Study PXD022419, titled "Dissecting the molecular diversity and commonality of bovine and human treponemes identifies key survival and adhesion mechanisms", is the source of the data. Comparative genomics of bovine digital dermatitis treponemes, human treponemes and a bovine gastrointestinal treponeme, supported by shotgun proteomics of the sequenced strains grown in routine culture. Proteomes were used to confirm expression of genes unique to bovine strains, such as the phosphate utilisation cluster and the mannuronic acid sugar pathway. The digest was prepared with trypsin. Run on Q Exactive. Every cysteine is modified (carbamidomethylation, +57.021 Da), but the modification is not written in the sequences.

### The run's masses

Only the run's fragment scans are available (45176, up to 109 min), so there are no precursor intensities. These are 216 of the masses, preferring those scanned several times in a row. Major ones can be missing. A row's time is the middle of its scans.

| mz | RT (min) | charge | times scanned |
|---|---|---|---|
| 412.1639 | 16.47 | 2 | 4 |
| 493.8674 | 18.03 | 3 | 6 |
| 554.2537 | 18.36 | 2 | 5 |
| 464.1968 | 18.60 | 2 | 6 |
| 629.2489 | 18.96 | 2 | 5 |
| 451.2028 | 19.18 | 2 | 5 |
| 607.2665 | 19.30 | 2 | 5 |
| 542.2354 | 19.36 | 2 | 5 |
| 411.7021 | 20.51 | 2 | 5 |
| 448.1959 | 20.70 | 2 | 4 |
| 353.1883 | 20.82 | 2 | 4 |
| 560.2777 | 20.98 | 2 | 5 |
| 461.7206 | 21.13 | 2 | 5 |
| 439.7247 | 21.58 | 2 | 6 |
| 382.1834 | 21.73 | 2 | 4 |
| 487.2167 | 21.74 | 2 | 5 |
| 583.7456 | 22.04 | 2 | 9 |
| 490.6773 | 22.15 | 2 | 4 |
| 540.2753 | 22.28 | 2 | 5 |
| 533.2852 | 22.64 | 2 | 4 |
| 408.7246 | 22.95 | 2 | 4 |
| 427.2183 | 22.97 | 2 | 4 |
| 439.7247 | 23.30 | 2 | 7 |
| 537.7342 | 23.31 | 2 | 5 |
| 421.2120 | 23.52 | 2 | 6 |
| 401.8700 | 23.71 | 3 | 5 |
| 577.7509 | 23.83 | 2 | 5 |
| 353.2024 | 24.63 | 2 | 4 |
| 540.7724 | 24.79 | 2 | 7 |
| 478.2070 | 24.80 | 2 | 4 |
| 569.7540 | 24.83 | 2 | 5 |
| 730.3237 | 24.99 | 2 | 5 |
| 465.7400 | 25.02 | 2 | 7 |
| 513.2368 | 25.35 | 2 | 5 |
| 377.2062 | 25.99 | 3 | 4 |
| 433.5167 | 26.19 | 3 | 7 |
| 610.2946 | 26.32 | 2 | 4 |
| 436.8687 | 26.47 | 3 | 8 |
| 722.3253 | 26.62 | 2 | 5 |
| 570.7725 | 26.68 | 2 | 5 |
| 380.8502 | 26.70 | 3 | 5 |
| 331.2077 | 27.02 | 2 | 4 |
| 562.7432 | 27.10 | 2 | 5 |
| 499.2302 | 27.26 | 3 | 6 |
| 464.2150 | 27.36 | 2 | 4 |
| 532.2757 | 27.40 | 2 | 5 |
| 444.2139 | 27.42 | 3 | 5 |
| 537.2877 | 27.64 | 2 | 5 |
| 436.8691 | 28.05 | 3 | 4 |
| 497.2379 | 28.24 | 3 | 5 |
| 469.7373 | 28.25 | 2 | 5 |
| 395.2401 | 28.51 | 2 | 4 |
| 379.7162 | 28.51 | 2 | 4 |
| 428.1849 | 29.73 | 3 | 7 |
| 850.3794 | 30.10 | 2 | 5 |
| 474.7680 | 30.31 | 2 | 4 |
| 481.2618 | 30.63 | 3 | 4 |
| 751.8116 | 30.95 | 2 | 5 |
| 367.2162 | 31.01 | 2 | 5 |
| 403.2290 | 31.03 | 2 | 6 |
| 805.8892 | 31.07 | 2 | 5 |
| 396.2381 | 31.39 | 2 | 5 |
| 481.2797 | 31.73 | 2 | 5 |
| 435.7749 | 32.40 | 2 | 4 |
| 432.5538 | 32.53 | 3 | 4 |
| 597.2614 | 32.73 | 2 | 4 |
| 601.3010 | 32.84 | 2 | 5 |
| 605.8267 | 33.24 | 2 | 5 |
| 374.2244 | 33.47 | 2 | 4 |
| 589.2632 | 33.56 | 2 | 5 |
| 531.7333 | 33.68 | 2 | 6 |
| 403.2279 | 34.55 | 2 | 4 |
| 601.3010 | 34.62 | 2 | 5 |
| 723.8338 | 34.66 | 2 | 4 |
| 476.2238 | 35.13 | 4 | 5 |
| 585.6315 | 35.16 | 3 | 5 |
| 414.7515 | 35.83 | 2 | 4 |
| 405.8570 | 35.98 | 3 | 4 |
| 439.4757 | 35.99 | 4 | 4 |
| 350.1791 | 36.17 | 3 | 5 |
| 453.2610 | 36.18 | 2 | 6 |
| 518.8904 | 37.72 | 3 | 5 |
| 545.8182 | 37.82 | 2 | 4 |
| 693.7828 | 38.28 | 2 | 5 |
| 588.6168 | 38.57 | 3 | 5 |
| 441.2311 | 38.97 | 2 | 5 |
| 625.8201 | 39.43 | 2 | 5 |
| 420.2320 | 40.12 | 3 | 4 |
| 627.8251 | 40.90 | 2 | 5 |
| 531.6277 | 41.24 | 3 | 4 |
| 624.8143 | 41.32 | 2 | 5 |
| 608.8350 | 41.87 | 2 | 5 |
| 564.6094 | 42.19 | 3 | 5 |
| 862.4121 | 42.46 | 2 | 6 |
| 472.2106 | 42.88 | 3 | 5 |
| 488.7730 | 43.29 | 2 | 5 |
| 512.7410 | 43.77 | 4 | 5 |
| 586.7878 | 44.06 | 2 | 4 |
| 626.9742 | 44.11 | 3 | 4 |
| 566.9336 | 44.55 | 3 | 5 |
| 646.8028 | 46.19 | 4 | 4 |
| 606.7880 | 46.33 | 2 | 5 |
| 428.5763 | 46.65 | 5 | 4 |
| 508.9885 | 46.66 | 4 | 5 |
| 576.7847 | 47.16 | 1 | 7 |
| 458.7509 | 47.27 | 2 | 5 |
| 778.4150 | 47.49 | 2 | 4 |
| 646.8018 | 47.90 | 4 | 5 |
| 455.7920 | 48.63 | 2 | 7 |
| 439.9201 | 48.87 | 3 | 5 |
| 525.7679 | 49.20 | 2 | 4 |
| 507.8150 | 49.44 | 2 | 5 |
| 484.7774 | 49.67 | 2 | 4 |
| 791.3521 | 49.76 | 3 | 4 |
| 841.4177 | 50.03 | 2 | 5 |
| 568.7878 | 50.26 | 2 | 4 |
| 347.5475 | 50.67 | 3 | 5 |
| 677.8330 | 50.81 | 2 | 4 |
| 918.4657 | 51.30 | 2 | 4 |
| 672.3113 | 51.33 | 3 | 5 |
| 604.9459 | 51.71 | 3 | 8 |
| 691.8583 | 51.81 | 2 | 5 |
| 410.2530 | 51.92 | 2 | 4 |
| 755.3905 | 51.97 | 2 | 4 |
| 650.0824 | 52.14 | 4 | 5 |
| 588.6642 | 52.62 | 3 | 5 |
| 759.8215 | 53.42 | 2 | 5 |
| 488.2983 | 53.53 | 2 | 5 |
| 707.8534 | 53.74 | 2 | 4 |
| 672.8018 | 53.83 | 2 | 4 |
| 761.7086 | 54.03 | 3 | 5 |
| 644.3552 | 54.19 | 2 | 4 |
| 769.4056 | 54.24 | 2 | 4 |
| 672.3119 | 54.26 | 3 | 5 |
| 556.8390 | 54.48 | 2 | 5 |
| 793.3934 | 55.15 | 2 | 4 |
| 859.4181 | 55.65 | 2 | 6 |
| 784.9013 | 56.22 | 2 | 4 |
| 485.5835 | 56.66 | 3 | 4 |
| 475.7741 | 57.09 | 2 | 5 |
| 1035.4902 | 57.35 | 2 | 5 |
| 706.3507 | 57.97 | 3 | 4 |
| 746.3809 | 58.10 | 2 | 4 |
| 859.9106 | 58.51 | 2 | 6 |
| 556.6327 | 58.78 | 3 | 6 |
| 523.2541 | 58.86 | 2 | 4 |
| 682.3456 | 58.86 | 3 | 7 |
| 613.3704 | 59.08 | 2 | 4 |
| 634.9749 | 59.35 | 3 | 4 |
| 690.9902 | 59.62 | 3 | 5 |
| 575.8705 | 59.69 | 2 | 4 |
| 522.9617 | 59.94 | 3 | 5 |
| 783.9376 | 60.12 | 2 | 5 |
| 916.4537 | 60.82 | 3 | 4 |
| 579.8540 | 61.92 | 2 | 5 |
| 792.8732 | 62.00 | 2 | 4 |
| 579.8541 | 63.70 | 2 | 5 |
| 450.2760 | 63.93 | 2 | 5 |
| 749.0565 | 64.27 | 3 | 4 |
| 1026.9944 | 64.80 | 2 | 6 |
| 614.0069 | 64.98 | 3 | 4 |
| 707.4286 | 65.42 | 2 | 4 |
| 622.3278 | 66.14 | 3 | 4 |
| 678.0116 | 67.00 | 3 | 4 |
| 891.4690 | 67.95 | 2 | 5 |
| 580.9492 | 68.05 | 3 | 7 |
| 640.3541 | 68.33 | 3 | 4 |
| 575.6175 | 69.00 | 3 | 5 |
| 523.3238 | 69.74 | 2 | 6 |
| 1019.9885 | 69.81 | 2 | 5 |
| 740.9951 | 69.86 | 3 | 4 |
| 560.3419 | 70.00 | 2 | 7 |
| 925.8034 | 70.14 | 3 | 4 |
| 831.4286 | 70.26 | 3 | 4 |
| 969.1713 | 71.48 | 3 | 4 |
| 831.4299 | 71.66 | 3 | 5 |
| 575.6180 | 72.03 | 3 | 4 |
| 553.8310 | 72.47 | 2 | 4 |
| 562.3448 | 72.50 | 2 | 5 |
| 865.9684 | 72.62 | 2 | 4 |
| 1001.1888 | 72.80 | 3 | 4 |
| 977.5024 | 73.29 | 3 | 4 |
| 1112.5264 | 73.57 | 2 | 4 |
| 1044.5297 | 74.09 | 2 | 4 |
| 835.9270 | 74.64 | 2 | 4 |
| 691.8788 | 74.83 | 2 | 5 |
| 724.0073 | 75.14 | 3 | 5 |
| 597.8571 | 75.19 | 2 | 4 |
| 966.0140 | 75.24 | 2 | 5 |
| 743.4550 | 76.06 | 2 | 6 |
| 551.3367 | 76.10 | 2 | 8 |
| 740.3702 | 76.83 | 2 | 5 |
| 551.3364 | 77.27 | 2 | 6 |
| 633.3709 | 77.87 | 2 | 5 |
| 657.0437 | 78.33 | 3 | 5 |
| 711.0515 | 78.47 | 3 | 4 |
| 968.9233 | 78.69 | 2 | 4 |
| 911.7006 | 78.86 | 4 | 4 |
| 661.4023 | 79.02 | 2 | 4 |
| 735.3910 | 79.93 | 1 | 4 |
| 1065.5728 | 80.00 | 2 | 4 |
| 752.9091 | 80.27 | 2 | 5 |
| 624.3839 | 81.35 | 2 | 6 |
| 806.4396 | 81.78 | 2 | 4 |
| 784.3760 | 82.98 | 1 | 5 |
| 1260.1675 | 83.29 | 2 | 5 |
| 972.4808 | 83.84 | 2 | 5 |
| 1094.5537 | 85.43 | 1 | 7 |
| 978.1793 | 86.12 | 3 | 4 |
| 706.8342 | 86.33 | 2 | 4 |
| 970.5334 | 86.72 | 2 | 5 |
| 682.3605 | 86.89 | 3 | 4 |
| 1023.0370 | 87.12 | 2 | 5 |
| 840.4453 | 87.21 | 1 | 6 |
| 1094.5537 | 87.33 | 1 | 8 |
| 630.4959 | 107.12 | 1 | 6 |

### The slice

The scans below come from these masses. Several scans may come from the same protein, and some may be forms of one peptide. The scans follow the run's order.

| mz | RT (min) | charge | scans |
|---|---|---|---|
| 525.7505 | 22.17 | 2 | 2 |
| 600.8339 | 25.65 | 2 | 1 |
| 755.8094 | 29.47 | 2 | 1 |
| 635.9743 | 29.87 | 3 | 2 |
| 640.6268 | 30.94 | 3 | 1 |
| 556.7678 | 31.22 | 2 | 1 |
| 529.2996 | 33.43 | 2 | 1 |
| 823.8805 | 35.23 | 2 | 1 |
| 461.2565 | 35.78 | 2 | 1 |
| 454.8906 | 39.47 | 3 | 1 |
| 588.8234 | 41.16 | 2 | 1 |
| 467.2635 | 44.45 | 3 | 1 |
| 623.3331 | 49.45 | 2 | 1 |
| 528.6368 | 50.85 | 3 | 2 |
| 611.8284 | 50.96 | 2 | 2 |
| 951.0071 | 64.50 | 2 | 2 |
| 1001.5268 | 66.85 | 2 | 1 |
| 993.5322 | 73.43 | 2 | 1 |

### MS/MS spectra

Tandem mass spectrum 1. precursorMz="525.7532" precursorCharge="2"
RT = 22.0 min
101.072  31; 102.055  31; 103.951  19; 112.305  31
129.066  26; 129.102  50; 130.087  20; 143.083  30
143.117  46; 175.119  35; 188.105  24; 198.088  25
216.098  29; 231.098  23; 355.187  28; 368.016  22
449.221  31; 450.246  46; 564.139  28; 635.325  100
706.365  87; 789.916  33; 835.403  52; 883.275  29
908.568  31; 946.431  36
Fragment annotation: 175.119: y(1)+, 450.246: y(4)+, 635.325: y(6)+, 706.365: y(7)+, 835.403: y(8)+, 216.098: b(2)+, 198.088: b(2)-H2O+, 188.105: a(2)+, 129.066: int AG, 231.098: int TE, 101.072: immonium Q, 102.055: immonium E
Assignment: NTEAGQGAFR
Confidence in the match: almost certain
Protein: Isoleucine--tRNA ligase (ileS, S5ZYU2, Treponema pedis)

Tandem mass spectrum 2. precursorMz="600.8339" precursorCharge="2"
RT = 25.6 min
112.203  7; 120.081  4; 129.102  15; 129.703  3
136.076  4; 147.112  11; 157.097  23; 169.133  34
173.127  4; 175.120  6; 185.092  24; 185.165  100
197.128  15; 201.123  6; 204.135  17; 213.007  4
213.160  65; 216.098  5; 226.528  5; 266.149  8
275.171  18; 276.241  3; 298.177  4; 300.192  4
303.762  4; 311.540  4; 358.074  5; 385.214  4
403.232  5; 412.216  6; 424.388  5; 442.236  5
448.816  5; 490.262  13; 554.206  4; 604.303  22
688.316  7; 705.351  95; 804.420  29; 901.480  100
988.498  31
Fragment annotation: 147.112: y(1)+, 204.135: y(2)+, 275.171: y(3)+, 403.232: y(4)+, 490.262: y(5)+, 604.303: y(6)+, 705.351: y(7)+, 804.420: y(8)+, 901.480: y(9)+, 988.498: y(10)+, 213.160: b(2)+, 300.192: b(3)+, 129.102: y(1)-H2O+, 688.316: y(7)-NH3+, 442.236: y(9)-H2O++, 185.165: a(2)+, 157.097: int SP-CO, 169.133: int PV-CO, 173.127: int LS-CO, 185.092: int SP, 197.128: int PV, 201.123: int LS, 216.098: int TN, 298.177: int LSP, 412.216: int PVTN
Assignment: VLSPVTNSQAGK
Confidence in the match: almost certain
Protein: Isoleucine--tRNA ligase (ileS, S5ZYU2, Treponema pedis)

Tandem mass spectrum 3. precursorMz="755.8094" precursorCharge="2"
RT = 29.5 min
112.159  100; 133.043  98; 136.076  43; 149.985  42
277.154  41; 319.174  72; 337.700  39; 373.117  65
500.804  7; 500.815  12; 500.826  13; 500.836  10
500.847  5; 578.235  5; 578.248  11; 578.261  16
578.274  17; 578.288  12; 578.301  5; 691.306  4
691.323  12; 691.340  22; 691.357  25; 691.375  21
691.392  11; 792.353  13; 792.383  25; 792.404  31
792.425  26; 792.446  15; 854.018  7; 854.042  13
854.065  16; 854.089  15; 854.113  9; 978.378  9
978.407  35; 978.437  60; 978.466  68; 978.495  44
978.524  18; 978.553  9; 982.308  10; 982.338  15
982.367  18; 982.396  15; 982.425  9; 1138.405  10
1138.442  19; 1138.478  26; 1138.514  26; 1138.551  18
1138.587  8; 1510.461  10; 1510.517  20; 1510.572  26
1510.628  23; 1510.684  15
Fragment annotation: 319.174: y(3)+, 578.274: y(5)+, 691.357: y(6)+, 792.404: y(7)+, 978.466: y(9)+, 1138.514: y(10)+, 373.117: b(3)+, 133.043: a(1)+
Assignment: CPDCGETICVGSR
Confidence in the match: almost certain
Protein: Isoleucine--tRNA ligase (ileS, S5ZYU2, Treponema pedis)

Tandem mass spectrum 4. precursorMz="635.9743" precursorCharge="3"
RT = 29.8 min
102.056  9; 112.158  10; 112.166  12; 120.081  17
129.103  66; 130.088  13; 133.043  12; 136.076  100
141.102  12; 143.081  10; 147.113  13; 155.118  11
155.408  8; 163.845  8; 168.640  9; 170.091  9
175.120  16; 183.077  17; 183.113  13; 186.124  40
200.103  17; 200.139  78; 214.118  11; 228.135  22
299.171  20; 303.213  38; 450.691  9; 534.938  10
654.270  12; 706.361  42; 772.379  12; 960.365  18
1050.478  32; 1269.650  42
Fragment annotation: 175.120: y(1)+, 706.361: y(7)+, 1050.478: y(10)+, 228.135: b(2)+, 299.171: b(3)+, 654.270: b(7)-NH3+, 200.139: a(2)+, 200.103: int AAG, 102.056: immonium E, 120.081: immonium F
Assignment: NLAAGEDGKNTEAGQGAFR
Confidence in the match: highly likely
Protein: Isoleucine--tRNA ligase (ileS, S5ZYU2, Treponema pedis)

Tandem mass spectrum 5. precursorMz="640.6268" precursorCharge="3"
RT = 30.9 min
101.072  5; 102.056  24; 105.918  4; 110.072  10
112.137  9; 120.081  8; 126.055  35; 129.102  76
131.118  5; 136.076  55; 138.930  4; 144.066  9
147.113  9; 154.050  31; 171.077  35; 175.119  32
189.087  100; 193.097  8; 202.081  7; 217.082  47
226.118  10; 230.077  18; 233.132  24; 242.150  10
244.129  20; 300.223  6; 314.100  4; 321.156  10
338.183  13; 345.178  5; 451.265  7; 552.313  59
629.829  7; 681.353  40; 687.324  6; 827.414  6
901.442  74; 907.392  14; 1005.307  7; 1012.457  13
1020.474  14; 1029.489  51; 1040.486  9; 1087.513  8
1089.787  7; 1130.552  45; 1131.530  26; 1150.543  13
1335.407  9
Fragment annotation: 175.119: y(1)+, 338.183: y(2)+, 451.265: y(3)+, 552.313: y(4)+, 681.353: y(5)+, 901.442: y(7)+, 1029.489: y(8)+, 1130.552: y(9)+, 629.829: y(10)++, 217.082: b(2)+, 321.156: y(2)-NH3+, 1012.457: y(8)-NH3+, 314.100: b(3)-NH3+, 189.087: a(2)+, 202.081: int ND-CO, 230.077: int ND, 244.129: int DK, 345.178: int TDK, 101.072: immonium Q, 102.056: immonium E, 136.076: immonium Y
Assignment: SENDTDKTQGYETLYR
Confidence in the match: almost certain
Protein: Isoleucine--tRNA ligase (ileS, S5ZYU2, Treponema pedis)

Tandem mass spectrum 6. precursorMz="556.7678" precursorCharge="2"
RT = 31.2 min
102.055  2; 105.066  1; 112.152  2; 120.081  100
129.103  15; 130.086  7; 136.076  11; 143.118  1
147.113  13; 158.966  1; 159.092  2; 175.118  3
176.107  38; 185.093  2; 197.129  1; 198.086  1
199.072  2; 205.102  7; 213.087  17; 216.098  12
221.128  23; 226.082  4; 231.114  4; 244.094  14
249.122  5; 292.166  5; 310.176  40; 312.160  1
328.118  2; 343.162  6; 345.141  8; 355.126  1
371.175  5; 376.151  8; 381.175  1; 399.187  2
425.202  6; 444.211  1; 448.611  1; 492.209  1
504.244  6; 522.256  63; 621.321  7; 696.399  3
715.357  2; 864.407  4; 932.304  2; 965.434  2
Fragment annotation: 147.113: y(1)+, 310.176: y(2)+, 425.202: y(3)+, 522.256: y(4)+, 621.321: y(5)+, 864.407: y(7)+, 249.122: b(2)+, 492.209: b(4)+, 129.103: y(1)-H2O+, 130.086: y(1)-NH3+, 292.166: y(2)-H2O+, 504.244: y(4)-H2O+, 231.114: b(2)-H2O+, 221.128: a(2)+, 185.093: int PD-CO, 197.129: int VP, 198.086: int TN-H2O, 213.087: int PD, 216.098: int TN, 226.082: int NE-H2O, 244.094: int NE, 343.162: int NEV, 345.141: int TNE, 376.151: int PDY, 444.211: int TNEV, 102.055: immonium E, 120.081: immonium F, 136.076: immonium Y
Assignment: FTNEVPDYK
Confidence in the match: almost certain
Protein: Isoleucine--tRNA ligase (ileS, S5ZYU2, Treponema pedis)

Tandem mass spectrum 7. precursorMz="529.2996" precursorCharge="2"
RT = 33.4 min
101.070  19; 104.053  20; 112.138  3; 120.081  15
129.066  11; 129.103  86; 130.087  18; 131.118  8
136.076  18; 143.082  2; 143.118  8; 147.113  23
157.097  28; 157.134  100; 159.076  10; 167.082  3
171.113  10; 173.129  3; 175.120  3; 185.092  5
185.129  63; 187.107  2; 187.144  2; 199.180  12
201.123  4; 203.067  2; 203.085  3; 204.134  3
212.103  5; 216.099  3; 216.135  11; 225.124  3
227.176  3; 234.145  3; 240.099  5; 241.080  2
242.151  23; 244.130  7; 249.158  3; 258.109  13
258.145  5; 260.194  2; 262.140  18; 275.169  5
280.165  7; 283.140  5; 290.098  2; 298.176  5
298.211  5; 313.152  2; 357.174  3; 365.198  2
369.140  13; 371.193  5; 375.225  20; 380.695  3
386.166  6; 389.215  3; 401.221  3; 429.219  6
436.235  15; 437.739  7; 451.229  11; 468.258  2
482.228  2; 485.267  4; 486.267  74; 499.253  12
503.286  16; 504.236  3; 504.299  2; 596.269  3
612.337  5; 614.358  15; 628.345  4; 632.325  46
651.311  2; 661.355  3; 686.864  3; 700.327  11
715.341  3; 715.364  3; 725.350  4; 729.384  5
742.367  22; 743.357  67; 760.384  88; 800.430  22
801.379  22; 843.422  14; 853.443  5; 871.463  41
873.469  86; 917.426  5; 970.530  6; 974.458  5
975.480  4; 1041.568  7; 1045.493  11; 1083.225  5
Fragment annotation: 147.113: y(1)+, 262.140: y(2)+, 375.225: y(3)+, 503.286: y(4)+, 632.325: y(5)+, 760.384: y(6)+, 380.695: y(6)++, 873.469: y(7)+, 185.129: b(2)+, 298.211: b(3)+, 129.103: y(1)-H2O+, 130.087: y(1)-NH3+, 244.130: y(2)-H2O+, 485.267: y(4)-H2O+, 742.367: y(6)-H2O+, 743.357: y(6)-NH3+, 157.134: a(2)+, 199.180: int LI-CO, 227.176: int LI, 240.099: int QE-H2O, 242.151: int IQ, 258.109: int QE, 357.174: int QLD, 371.193: int IQE, 386.166: int QEQ, 499.253: int IQEQ, 101.070: immonium Q
Assignment: ALIQEQLDK
Confidence in the match: almost certain
Protein: Acyltransferase (TPE_1689, S6A478, Treponema pedis)
Apparently also in the isolation window: VGASDSKPSLMAVAADKPNAGK (4+, m/z 529.28): 157.097: b(2)+, 204.134: y(2)+, 275.169: y(3)+, 389.215: y(4)+, 486.267: y(5)+, 614.358: y(6)+, 729.384: y(7)+, 800.430: y(8)+, 871.463: y(9)+, 970.530: y(10)+, 1041.568: y(11)+

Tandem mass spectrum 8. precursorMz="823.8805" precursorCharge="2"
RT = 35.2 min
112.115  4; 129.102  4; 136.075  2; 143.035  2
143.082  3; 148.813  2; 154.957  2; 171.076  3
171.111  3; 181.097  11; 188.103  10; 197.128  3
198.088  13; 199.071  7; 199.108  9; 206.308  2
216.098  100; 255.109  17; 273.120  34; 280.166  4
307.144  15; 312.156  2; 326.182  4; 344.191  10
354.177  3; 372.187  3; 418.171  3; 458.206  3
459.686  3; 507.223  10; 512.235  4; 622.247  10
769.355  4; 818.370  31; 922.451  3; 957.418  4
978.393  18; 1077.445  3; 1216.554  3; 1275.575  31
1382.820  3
Fragment annotation: 307.144: y(2)+, 507.223: y(4)+, 622.247: y(5)+, 818.370: y(7)+, 978.393: y(8)+, 1275.575: y(11)+, 216.098: b(2)+, 273.120: b(3)+, 372.187: b(4)+, 129.102: y(1)-H2O+, 418.171: y(3)-H2O+, 198.088: b(2)-H2O+, 199.071: b(2)-NH3+, 255.109: b(3)-H2O+, 354.177: b(4)-H2O+, 188.103: a(2)+, 344.191: a(4)+, 171.111: int PT-CO, 181.097: int PT-H2O, 197.128: int VP, 199.108: int PT, 312.156: int PVD, 458.206: int PTVC, 512.235: int PVDAE
Assignment: NTGVPTVCPVDAECK
Confidence in the match: almost certain
Protein: Isoleucine--tRNA ligase (ileS, S5ZYU2, Treponema pedis)

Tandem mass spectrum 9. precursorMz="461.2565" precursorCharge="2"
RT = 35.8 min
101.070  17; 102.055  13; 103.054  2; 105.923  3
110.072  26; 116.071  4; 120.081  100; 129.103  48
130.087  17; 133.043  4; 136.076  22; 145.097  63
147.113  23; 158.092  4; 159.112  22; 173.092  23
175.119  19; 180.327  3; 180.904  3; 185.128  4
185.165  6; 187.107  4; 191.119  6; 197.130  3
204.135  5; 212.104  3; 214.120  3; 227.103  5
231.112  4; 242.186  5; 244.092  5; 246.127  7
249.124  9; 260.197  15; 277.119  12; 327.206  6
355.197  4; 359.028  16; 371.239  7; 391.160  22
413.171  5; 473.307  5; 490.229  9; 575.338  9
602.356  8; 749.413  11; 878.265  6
Fragment annotation: 147.113: y(1)+, 260.197: y(2)+, 473.307: y(4)+, 602.356: y(5)+, 749.413: y(6)+, 173.092: b(2)+, 129.103: y(1)-H2O+, 130.087: y(1)-NH3+, 242.186: y(2)-H2O+, 145.097: a(2)+, 214.120: int NV, 244.092: int EN, 249.124: int FE-CO, 277.119: int FE, 391.160: int FEN, 490.229: int FENV, 102.055: immonium E, 120.081: immonium F
Assignment: TAFENVIK
Confidence in the match: almost certain
Protein: Uncharacterized protein (HMPREF9195_01735, A0AA87NPM8, Treponema medium)

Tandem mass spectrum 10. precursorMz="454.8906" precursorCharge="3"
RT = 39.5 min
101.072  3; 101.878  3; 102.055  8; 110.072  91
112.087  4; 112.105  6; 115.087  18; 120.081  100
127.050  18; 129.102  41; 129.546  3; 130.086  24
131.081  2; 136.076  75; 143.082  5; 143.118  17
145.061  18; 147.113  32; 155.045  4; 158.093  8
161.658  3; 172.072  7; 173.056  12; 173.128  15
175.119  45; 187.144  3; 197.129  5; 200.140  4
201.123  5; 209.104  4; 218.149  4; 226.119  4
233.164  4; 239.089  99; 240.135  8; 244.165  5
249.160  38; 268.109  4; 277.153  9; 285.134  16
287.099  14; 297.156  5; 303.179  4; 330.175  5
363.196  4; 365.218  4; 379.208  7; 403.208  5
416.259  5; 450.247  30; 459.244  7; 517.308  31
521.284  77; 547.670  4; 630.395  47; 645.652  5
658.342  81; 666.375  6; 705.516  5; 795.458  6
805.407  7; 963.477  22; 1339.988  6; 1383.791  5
Fragment annotation: 175.119: y(1)+, 379.208: y(3)+, 450.247: y(4)+, 521.284: y(5)+, 658.342: y(6)+, 805.407: y(7)+, 403.208: y(7)++, 963.477: y(9)+, 173.056: b(2)+, 287.099: b(3)+, 158.093: y(1)-NH3+, 155.045: b(2)-H2O+, 145.061: a(2)+, 115.087: int AA-CO, 143.082: int AA, 172.072: int GN, 209.104: int HA, 285.134: int FH, 110.072: immonium H, 112.087: immonium R-NH3, 120.081: immonium F
Assignment: DGNLGTFHAAGFR
Confidence in the match: almost certain
Protein: Acyltransferase (TPE_1689, S6A478, Treponema pedis)
Apparently also in the isolation window: IYITIAGR (2+, m/z 453.78): 277.153: b(2)+, 303.179: y(3)+, 416.259: y(4)+, 517.308: y(5)+, 630.395: y(6)+

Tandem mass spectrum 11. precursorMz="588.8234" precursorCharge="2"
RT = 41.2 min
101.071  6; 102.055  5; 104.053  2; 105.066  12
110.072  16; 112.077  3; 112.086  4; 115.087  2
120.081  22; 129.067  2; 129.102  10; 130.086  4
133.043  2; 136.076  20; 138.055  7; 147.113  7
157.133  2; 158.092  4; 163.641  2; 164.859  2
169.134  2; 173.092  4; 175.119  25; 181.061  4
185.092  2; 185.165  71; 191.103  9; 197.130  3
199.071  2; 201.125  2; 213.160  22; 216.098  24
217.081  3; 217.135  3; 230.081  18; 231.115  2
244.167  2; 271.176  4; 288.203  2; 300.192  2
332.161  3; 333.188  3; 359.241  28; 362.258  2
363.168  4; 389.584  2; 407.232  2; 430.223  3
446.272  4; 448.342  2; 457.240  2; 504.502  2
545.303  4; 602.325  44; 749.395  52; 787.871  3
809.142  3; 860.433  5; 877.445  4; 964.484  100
Fragment annotation: 175.119: y(1)+, 288.203: y(2)+, 359.241: y(3)+, 545.303: y(5)+, 602.325: y(6)+, 749.395: y(7)+, 877.445: y(8)+, 964.484: y(9)+, 213.160: b(2)+, 300.192: b(3)+, 158.092: y(1)-NH3+, 271.176: y(2)-NH3+, 457.240: y(4)-NH3+, 860.433: y(8)-NH3+, 430.223: y(8)-H2O++, 185.165: a(2)+, 129.067: int GA, 201.125: int IS, 216.098: int SQ, 363.168: int SQF, 101.071: immonium Q, 112.086: immonium R-NH3, 120.081: immonium F
Assignment: VISQFGADALR
Confidence in the match: almost certain
Protein: Isoleucine--tRNA ligase (ileS, S5ZYU2, Treponema pedis)

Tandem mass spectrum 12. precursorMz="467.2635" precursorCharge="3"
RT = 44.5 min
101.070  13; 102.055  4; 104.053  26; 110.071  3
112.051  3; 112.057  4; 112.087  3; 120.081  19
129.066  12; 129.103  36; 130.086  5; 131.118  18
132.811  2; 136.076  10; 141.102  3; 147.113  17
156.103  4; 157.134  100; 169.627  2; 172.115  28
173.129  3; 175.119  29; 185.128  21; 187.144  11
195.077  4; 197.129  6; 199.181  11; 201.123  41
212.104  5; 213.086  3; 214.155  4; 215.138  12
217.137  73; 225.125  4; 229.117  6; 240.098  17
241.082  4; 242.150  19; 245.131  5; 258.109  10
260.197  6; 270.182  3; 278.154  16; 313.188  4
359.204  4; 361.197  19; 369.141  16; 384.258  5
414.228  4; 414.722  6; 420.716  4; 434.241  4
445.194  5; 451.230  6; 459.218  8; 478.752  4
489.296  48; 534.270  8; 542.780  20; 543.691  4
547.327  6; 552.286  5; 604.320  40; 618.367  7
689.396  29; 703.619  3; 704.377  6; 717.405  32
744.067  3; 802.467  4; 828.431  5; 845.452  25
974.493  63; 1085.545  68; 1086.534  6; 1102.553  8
Relative to scan 7, this peptide measures about 342.18 Da heavier. The peaks in common include that scan's b(2)+. Moved by the same mass: scan 7's y(1)+ to 489.296 (y(3)+ here), y(2)+ to 604.320 (y(4)+ here), y(3)+ to 717.405 (y(5)+ here), y(4)+ to 845.452 (y(6)+ here), y(5)+ to 974.493 (y(7)+ here).
Fragment annotation: 175.119: y(1)+, 361.197: y(2)+, 489.296: y(3)+, 604.320: y(4)+, 717.405: y(5)+, 359.204: y(5)++, 845.452: y(6)+, 974.493: y(7)+, 1102.553: y(8)+, 185.128: b(2)+, 828.431: y(6)-NH3+, 414.228: y(6)-H2O++, 414.722: y(6)-NH3++, 478.752: y(7)-H2O++, 1085.545: y(8)-NH3+, 542.780: y(8)-H2O++, 157.134: a(2)+, 201.123: int LD-CO, 214.155: int IQ-CO, 229.117: int LD, 240.098: int QE-H2O, 242.150: int IQ, 258.109: int QE, 101.070: immonium Q, 102.055: immonium E, 112.087: immonium R-NH3
Assignment: ALIQEQLDKWR
Confidence in the match: almost certain
Protein: Acyltransferase (TPE_1689, S6A478, Treponema pedis)
Apparently also in the isolation window: MIAALGVMK (2+, m/z 467.27): 147.113: y(1)+, 245.131: b(2)+, 278.154: y(2)+, 434.241: y(4)+, 547.327: y(5)+, 618.367: y(6)+, 689.396: y(7)+

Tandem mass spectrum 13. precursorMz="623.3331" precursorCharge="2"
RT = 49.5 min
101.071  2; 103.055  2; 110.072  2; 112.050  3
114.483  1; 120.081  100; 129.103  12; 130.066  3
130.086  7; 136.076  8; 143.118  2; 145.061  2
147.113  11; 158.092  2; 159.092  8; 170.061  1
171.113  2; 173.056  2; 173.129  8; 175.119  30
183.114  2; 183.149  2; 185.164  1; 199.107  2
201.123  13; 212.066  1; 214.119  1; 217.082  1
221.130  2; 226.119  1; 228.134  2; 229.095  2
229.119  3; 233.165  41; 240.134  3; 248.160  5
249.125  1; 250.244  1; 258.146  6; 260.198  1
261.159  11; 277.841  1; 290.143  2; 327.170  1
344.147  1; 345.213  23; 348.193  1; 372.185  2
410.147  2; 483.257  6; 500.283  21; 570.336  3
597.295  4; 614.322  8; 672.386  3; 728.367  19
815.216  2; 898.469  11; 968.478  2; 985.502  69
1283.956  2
Fragment annotation: 175.119: y(1)+, 290.143: y(2)+, 500.283: y(4)+, 614.322: y(5)+, 728.367: y(6)+, 898.469: y(8)+, 985.502: y(9)+, 261.159: b(2)+, 348.193: b(3)+, 158.092: y(1)-NH3+, 483.257: y(4)-NH3+, 597.295: y(5)-NH3+, 968.478: y(9)-NH3+, 233.165: a(2)+, 143.118: int GL-CO, 145.061: int SG, 171.113: int GL, 173.129: int LS-CO, 183.114: int LS-H2O, 201.123: int LS, 228.134: int LN, 229.119: int LD, 240.134: int LSG-H2O, 258.146: int LSG, 372.185: int SGLN, 120.081: immonium F
Assignment: FLSGLNNPLDR
Confidence in the match: almost certain
Protein: Isoleucine--tRNA ligase (ileS, S5ZYU2, Treponema pedis)

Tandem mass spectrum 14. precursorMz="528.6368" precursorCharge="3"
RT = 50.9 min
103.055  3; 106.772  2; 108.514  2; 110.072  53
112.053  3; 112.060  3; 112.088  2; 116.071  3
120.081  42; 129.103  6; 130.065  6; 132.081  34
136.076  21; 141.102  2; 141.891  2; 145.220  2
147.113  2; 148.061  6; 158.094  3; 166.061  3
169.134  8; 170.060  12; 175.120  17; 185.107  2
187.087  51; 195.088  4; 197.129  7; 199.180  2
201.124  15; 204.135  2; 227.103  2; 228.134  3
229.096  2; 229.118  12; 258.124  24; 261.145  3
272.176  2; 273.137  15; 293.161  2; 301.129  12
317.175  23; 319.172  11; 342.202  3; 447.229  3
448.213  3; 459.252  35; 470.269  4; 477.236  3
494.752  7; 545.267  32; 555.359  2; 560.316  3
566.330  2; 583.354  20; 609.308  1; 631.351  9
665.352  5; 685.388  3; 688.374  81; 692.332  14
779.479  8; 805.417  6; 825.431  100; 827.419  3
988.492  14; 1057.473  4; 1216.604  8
Fragment annotation: 175.120: y(1)+, 319.172: y(3)+, 448.213: y(4)+, 545.267: y(5)+, 273.137: y(5)++, 692.332: y(6)+, 805.417: y(7)+, 470.269: b(4)+, 583.354: b(5)+, 779.479: b(7)+, 158.094: y(1)-NH3+, 566.330: b(5)-NH3+, 555.359: a(5)+, 112.088: immonium R-NH3, 120.081: immonium F
Assignment: KNNLIPVIFPEGSR
Confidence in the match: almost certain
Protein: Acyltransferase (TPE_1689, S6A478, Treponema pedis)

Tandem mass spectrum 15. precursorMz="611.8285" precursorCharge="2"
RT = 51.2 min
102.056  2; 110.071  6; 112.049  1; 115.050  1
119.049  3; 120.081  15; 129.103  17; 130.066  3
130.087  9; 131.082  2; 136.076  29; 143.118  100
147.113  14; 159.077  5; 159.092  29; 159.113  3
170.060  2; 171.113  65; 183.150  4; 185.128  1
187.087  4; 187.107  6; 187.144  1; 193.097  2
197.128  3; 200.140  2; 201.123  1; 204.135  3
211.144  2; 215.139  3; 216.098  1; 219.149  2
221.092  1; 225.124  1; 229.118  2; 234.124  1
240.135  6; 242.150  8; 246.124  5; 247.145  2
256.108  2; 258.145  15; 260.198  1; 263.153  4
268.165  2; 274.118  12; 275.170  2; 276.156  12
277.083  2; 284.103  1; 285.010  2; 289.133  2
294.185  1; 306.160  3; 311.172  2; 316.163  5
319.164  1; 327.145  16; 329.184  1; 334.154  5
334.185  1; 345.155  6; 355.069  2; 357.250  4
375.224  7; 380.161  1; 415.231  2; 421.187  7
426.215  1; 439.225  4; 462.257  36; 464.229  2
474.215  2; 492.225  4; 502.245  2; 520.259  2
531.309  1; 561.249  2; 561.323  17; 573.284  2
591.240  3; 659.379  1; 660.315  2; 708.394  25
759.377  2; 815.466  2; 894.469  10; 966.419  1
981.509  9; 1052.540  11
Fragment annotation: 147.113: y(1)+, 276.156: y(2)+, 375.224: y(3)+, 462.257: y(4)+, 561.323: y(5)+, 708.394: y(6)+, 894.469: y(7)+, 981.509: y(8)+, 1052.540: y(9)+, 171.113: b(2)+, 242.150: b(3)+, 329.184: b(4)+, 129.103: y(1)-H2O+, 130.087: y(1)-NH3+, 258.145: y(2)-H2O+, 439.225: y(7)-NH3++, 311.172: b(4)-H2O+, 143.118: a(2)+, 131.082: int AS-CO, 159.077: int AS, 159.113: int VS-CO, 187.107: int VS, 201.123: int VE-CO, 219.149: int FV-CO, 229.118: int VE, 246.124: int SW-CO, 247.145: int FV, 256.108: int SW-H2O, 274.118: int SW, 306.160: int WF-CO, 327.145: int ASW-H2O, 334.154: int WF, 345.155: int ASW, 421.187: int SWF, 492.225: int ASWF, 520.259: int SWFV, 102.056: immonium E, 120.081: immonium F, 159.092: immonium W
Assignment: AVASWFVSVEK
Confidence in the match: almost certain
Protein: Isoleucine--tRNA ligase (ileS, S5ZYU2, Treponema pedis)

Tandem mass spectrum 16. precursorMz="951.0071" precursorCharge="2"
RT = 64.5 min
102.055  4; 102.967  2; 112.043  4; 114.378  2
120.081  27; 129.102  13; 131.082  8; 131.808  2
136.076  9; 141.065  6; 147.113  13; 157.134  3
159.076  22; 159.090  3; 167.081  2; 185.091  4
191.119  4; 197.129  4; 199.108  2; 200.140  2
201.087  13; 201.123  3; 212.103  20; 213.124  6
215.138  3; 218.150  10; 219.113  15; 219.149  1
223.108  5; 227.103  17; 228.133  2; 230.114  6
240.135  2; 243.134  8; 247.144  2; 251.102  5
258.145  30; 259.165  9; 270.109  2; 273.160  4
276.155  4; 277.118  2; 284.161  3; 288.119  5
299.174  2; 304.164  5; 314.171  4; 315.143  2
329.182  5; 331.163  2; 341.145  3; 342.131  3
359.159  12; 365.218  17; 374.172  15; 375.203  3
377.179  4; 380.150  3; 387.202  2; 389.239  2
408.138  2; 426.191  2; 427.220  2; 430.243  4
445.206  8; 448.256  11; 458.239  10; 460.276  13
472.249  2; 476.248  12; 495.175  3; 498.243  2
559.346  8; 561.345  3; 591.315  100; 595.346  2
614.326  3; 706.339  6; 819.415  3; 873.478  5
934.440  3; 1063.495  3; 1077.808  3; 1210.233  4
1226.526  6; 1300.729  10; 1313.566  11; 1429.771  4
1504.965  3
Fragment annotation: 147.113: y(1)+, 276.155: y(2)+, 389.239: y(3)+, 460.276: y(4)+, 559.346: y(5)+, 873.478: y(7)+, 1300.729: y(12)+, 1429.771: y(13)+, 159.076: b(2)+, 230.114: b(3)+, 359.159: b(4)+, 129.102: y(1)-H2O+, 258.145: y(2)-H2O+, 141.065: b(2)-H2O+, 212.103: b(3)-H2O+, 341.145: b(4)-H2O+, 131.082: a(2)+, 331.163: a(4)+, 228.133: int GGL, 270.109: int SAE-H2O, 288.119: int SAE, 299.174: int QVA, 314.171: int AEL, 102.055: immonium E, 159.090: immonium W
Assignment: ASAELESGGLLWQVALEK
Confidence in the match: almost certain
Protein: Isoleucine--tRNA ligase (ileS, S5ZYU2, Treponema pedis)
Apparently also in the isolation window: TGVFAISYEDIDPEFAK (2+, m/z 951.46): 218.150: y(2)+, 365.218: y(3)+, 476.248: b(5)+, 591.315: y(5)+, 706.339: y(6)+, 1063.495: y(9)+

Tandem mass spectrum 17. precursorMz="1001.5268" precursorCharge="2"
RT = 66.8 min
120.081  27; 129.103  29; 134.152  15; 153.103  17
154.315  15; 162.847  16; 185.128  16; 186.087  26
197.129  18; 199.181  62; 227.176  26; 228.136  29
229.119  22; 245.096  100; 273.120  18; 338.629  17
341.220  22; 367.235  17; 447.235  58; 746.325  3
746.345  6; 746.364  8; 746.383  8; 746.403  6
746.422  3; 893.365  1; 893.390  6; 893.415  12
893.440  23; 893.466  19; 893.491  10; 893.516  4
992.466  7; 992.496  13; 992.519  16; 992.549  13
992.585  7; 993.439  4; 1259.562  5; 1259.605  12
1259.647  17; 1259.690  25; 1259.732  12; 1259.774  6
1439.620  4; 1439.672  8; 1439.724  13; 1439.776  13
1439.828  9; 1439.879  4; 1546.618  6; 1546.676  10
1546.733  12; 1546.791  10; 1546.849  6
Fragment annotation: 447.235: y(4)+, 746.383: y(7)+, 992.519: y(9)+, 1259.690: y(12)+, 227.176: b(2)+, 341.220: b(3)+, 129.103: y(1)-H2O+, 1439.776: y(14)-CH4SO+, 199.181: a(2)+, 273.120: int NAS, 367.235: int PVAV, 120.081: immonium F
Assignment: LLNASPM[Oxidation]PVAVFALDGGWK
Confidence in the match: highly likely
Protein: Acyltransferase (TPE_1689, S6A478, Treponema pedis)

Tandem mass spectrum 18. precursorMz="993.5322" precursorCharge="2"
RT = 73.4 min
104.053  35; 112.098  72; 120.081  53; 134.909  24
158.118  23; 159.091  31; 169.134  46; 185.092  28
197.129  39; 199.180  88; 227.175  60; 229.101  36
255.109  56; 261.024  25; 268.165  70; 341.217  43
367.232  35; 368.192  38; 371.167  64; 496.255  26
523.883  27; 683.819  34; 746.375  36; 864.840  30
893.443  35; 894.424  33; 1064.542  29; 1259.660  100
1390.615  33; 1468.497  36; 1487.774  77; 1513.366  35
Compared with scan 17, this peptide measures about 15.99 Da lighter. Shared peaks include scan 17's b(2)+, b(3)+ and y(7)+.
Fragment annotation: 746.375: y(7)+, 893.443: y(8)+, 1259.660: y(12)+, 1487.774: y(14)+, 227.175: b(2)+, 341.217: b(3)+, 199.180: a(2)+, 268.165: int PVA, 367.232: int PVAV, 496.255: int PMPVA, 104.053: immonium M, 120.081: immonium F, 159.091: immonium W
Assignment: LLNASPMPVAVFALDGGWK
Confidence in the match: highly likely
Protein: Acyltransferase (TPE_1689, S6A478, Treponema pedis)

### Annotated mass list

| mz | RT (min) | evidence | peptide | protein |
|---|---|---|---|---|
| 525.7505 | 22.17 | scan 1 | NTEAGQGAFR | ileS |
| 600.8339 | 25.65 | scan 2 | VLSPVTNSQAGK | ileS |
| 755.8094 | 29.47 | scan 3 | CPDCGETICVGSR | ileS |
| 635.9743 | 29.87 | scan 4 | NLAAGEDGKNTEAGQGAFR | ileS |
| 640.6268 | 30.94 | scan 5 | SENDTDKTQGYETLYR | ileS |
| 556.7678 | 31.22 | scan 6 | FTNEVPDYK | ileS |
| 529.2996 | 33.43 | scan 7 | ALIQEQLDK | Acyltransferase (S6A478) |
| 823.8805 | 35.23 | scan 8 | NTGVPTVCPVDAECK | ileS |
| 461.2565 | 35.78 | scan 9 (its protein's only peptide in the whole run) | TAFENVIK | Uncharacterized protein (A0AA87NPM8) (rests on one peptide) |
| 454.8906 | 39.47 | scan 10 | DGNLGTFHAAGFR | Acyltransferase (S6A478) |
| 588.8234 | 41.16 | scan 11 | VISQFGADALR | ileS |
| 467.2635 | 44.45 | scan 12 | ALIQEQLDKWR | Acyltransferase (S6A478) |
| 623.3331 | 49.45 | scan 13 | FLSGLNNPLDR | ileS |
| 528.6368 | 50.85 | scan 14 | KNNLIPVIFPEGSR | Acyltransferase (S6A478) |
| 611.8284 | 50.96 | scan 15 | AVASWFVSVEK | ileS |
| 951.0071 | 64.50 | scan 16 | ASAELESGGLLWQVALEK | ileS |
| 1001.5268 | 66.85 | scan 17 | LLNASPM[Oxidation]PVAVFALDGGWK | Acyltransferase (S6A478) |
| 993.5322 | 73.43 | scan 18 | LLNASPMPVAVFALDGGWK | Acyltransferase (S6A478) |

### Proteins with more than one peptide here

- Scans 1, 2, 3, 4, 5, 6, 8, 11, 13, 15 and 16: 11 peptides of Isoleucine--tRNA ligase (ileS, S5ZYU2, Treponema pedis). These scans cover residues 213-224, 330-348, 380-403, 448-458, 509-521, 651-661, 727-737, 788-803 and 1087-1104 of its 1107 residues.
- Scans 7, 10, 12, 14, 17 and 18: 5 peptides of Acyltransferase (TPE_1689, S6A478, Treponema pedis). These scans cover residues 147-160, 163-175, 177-195 and 237-247 of its 249 residues.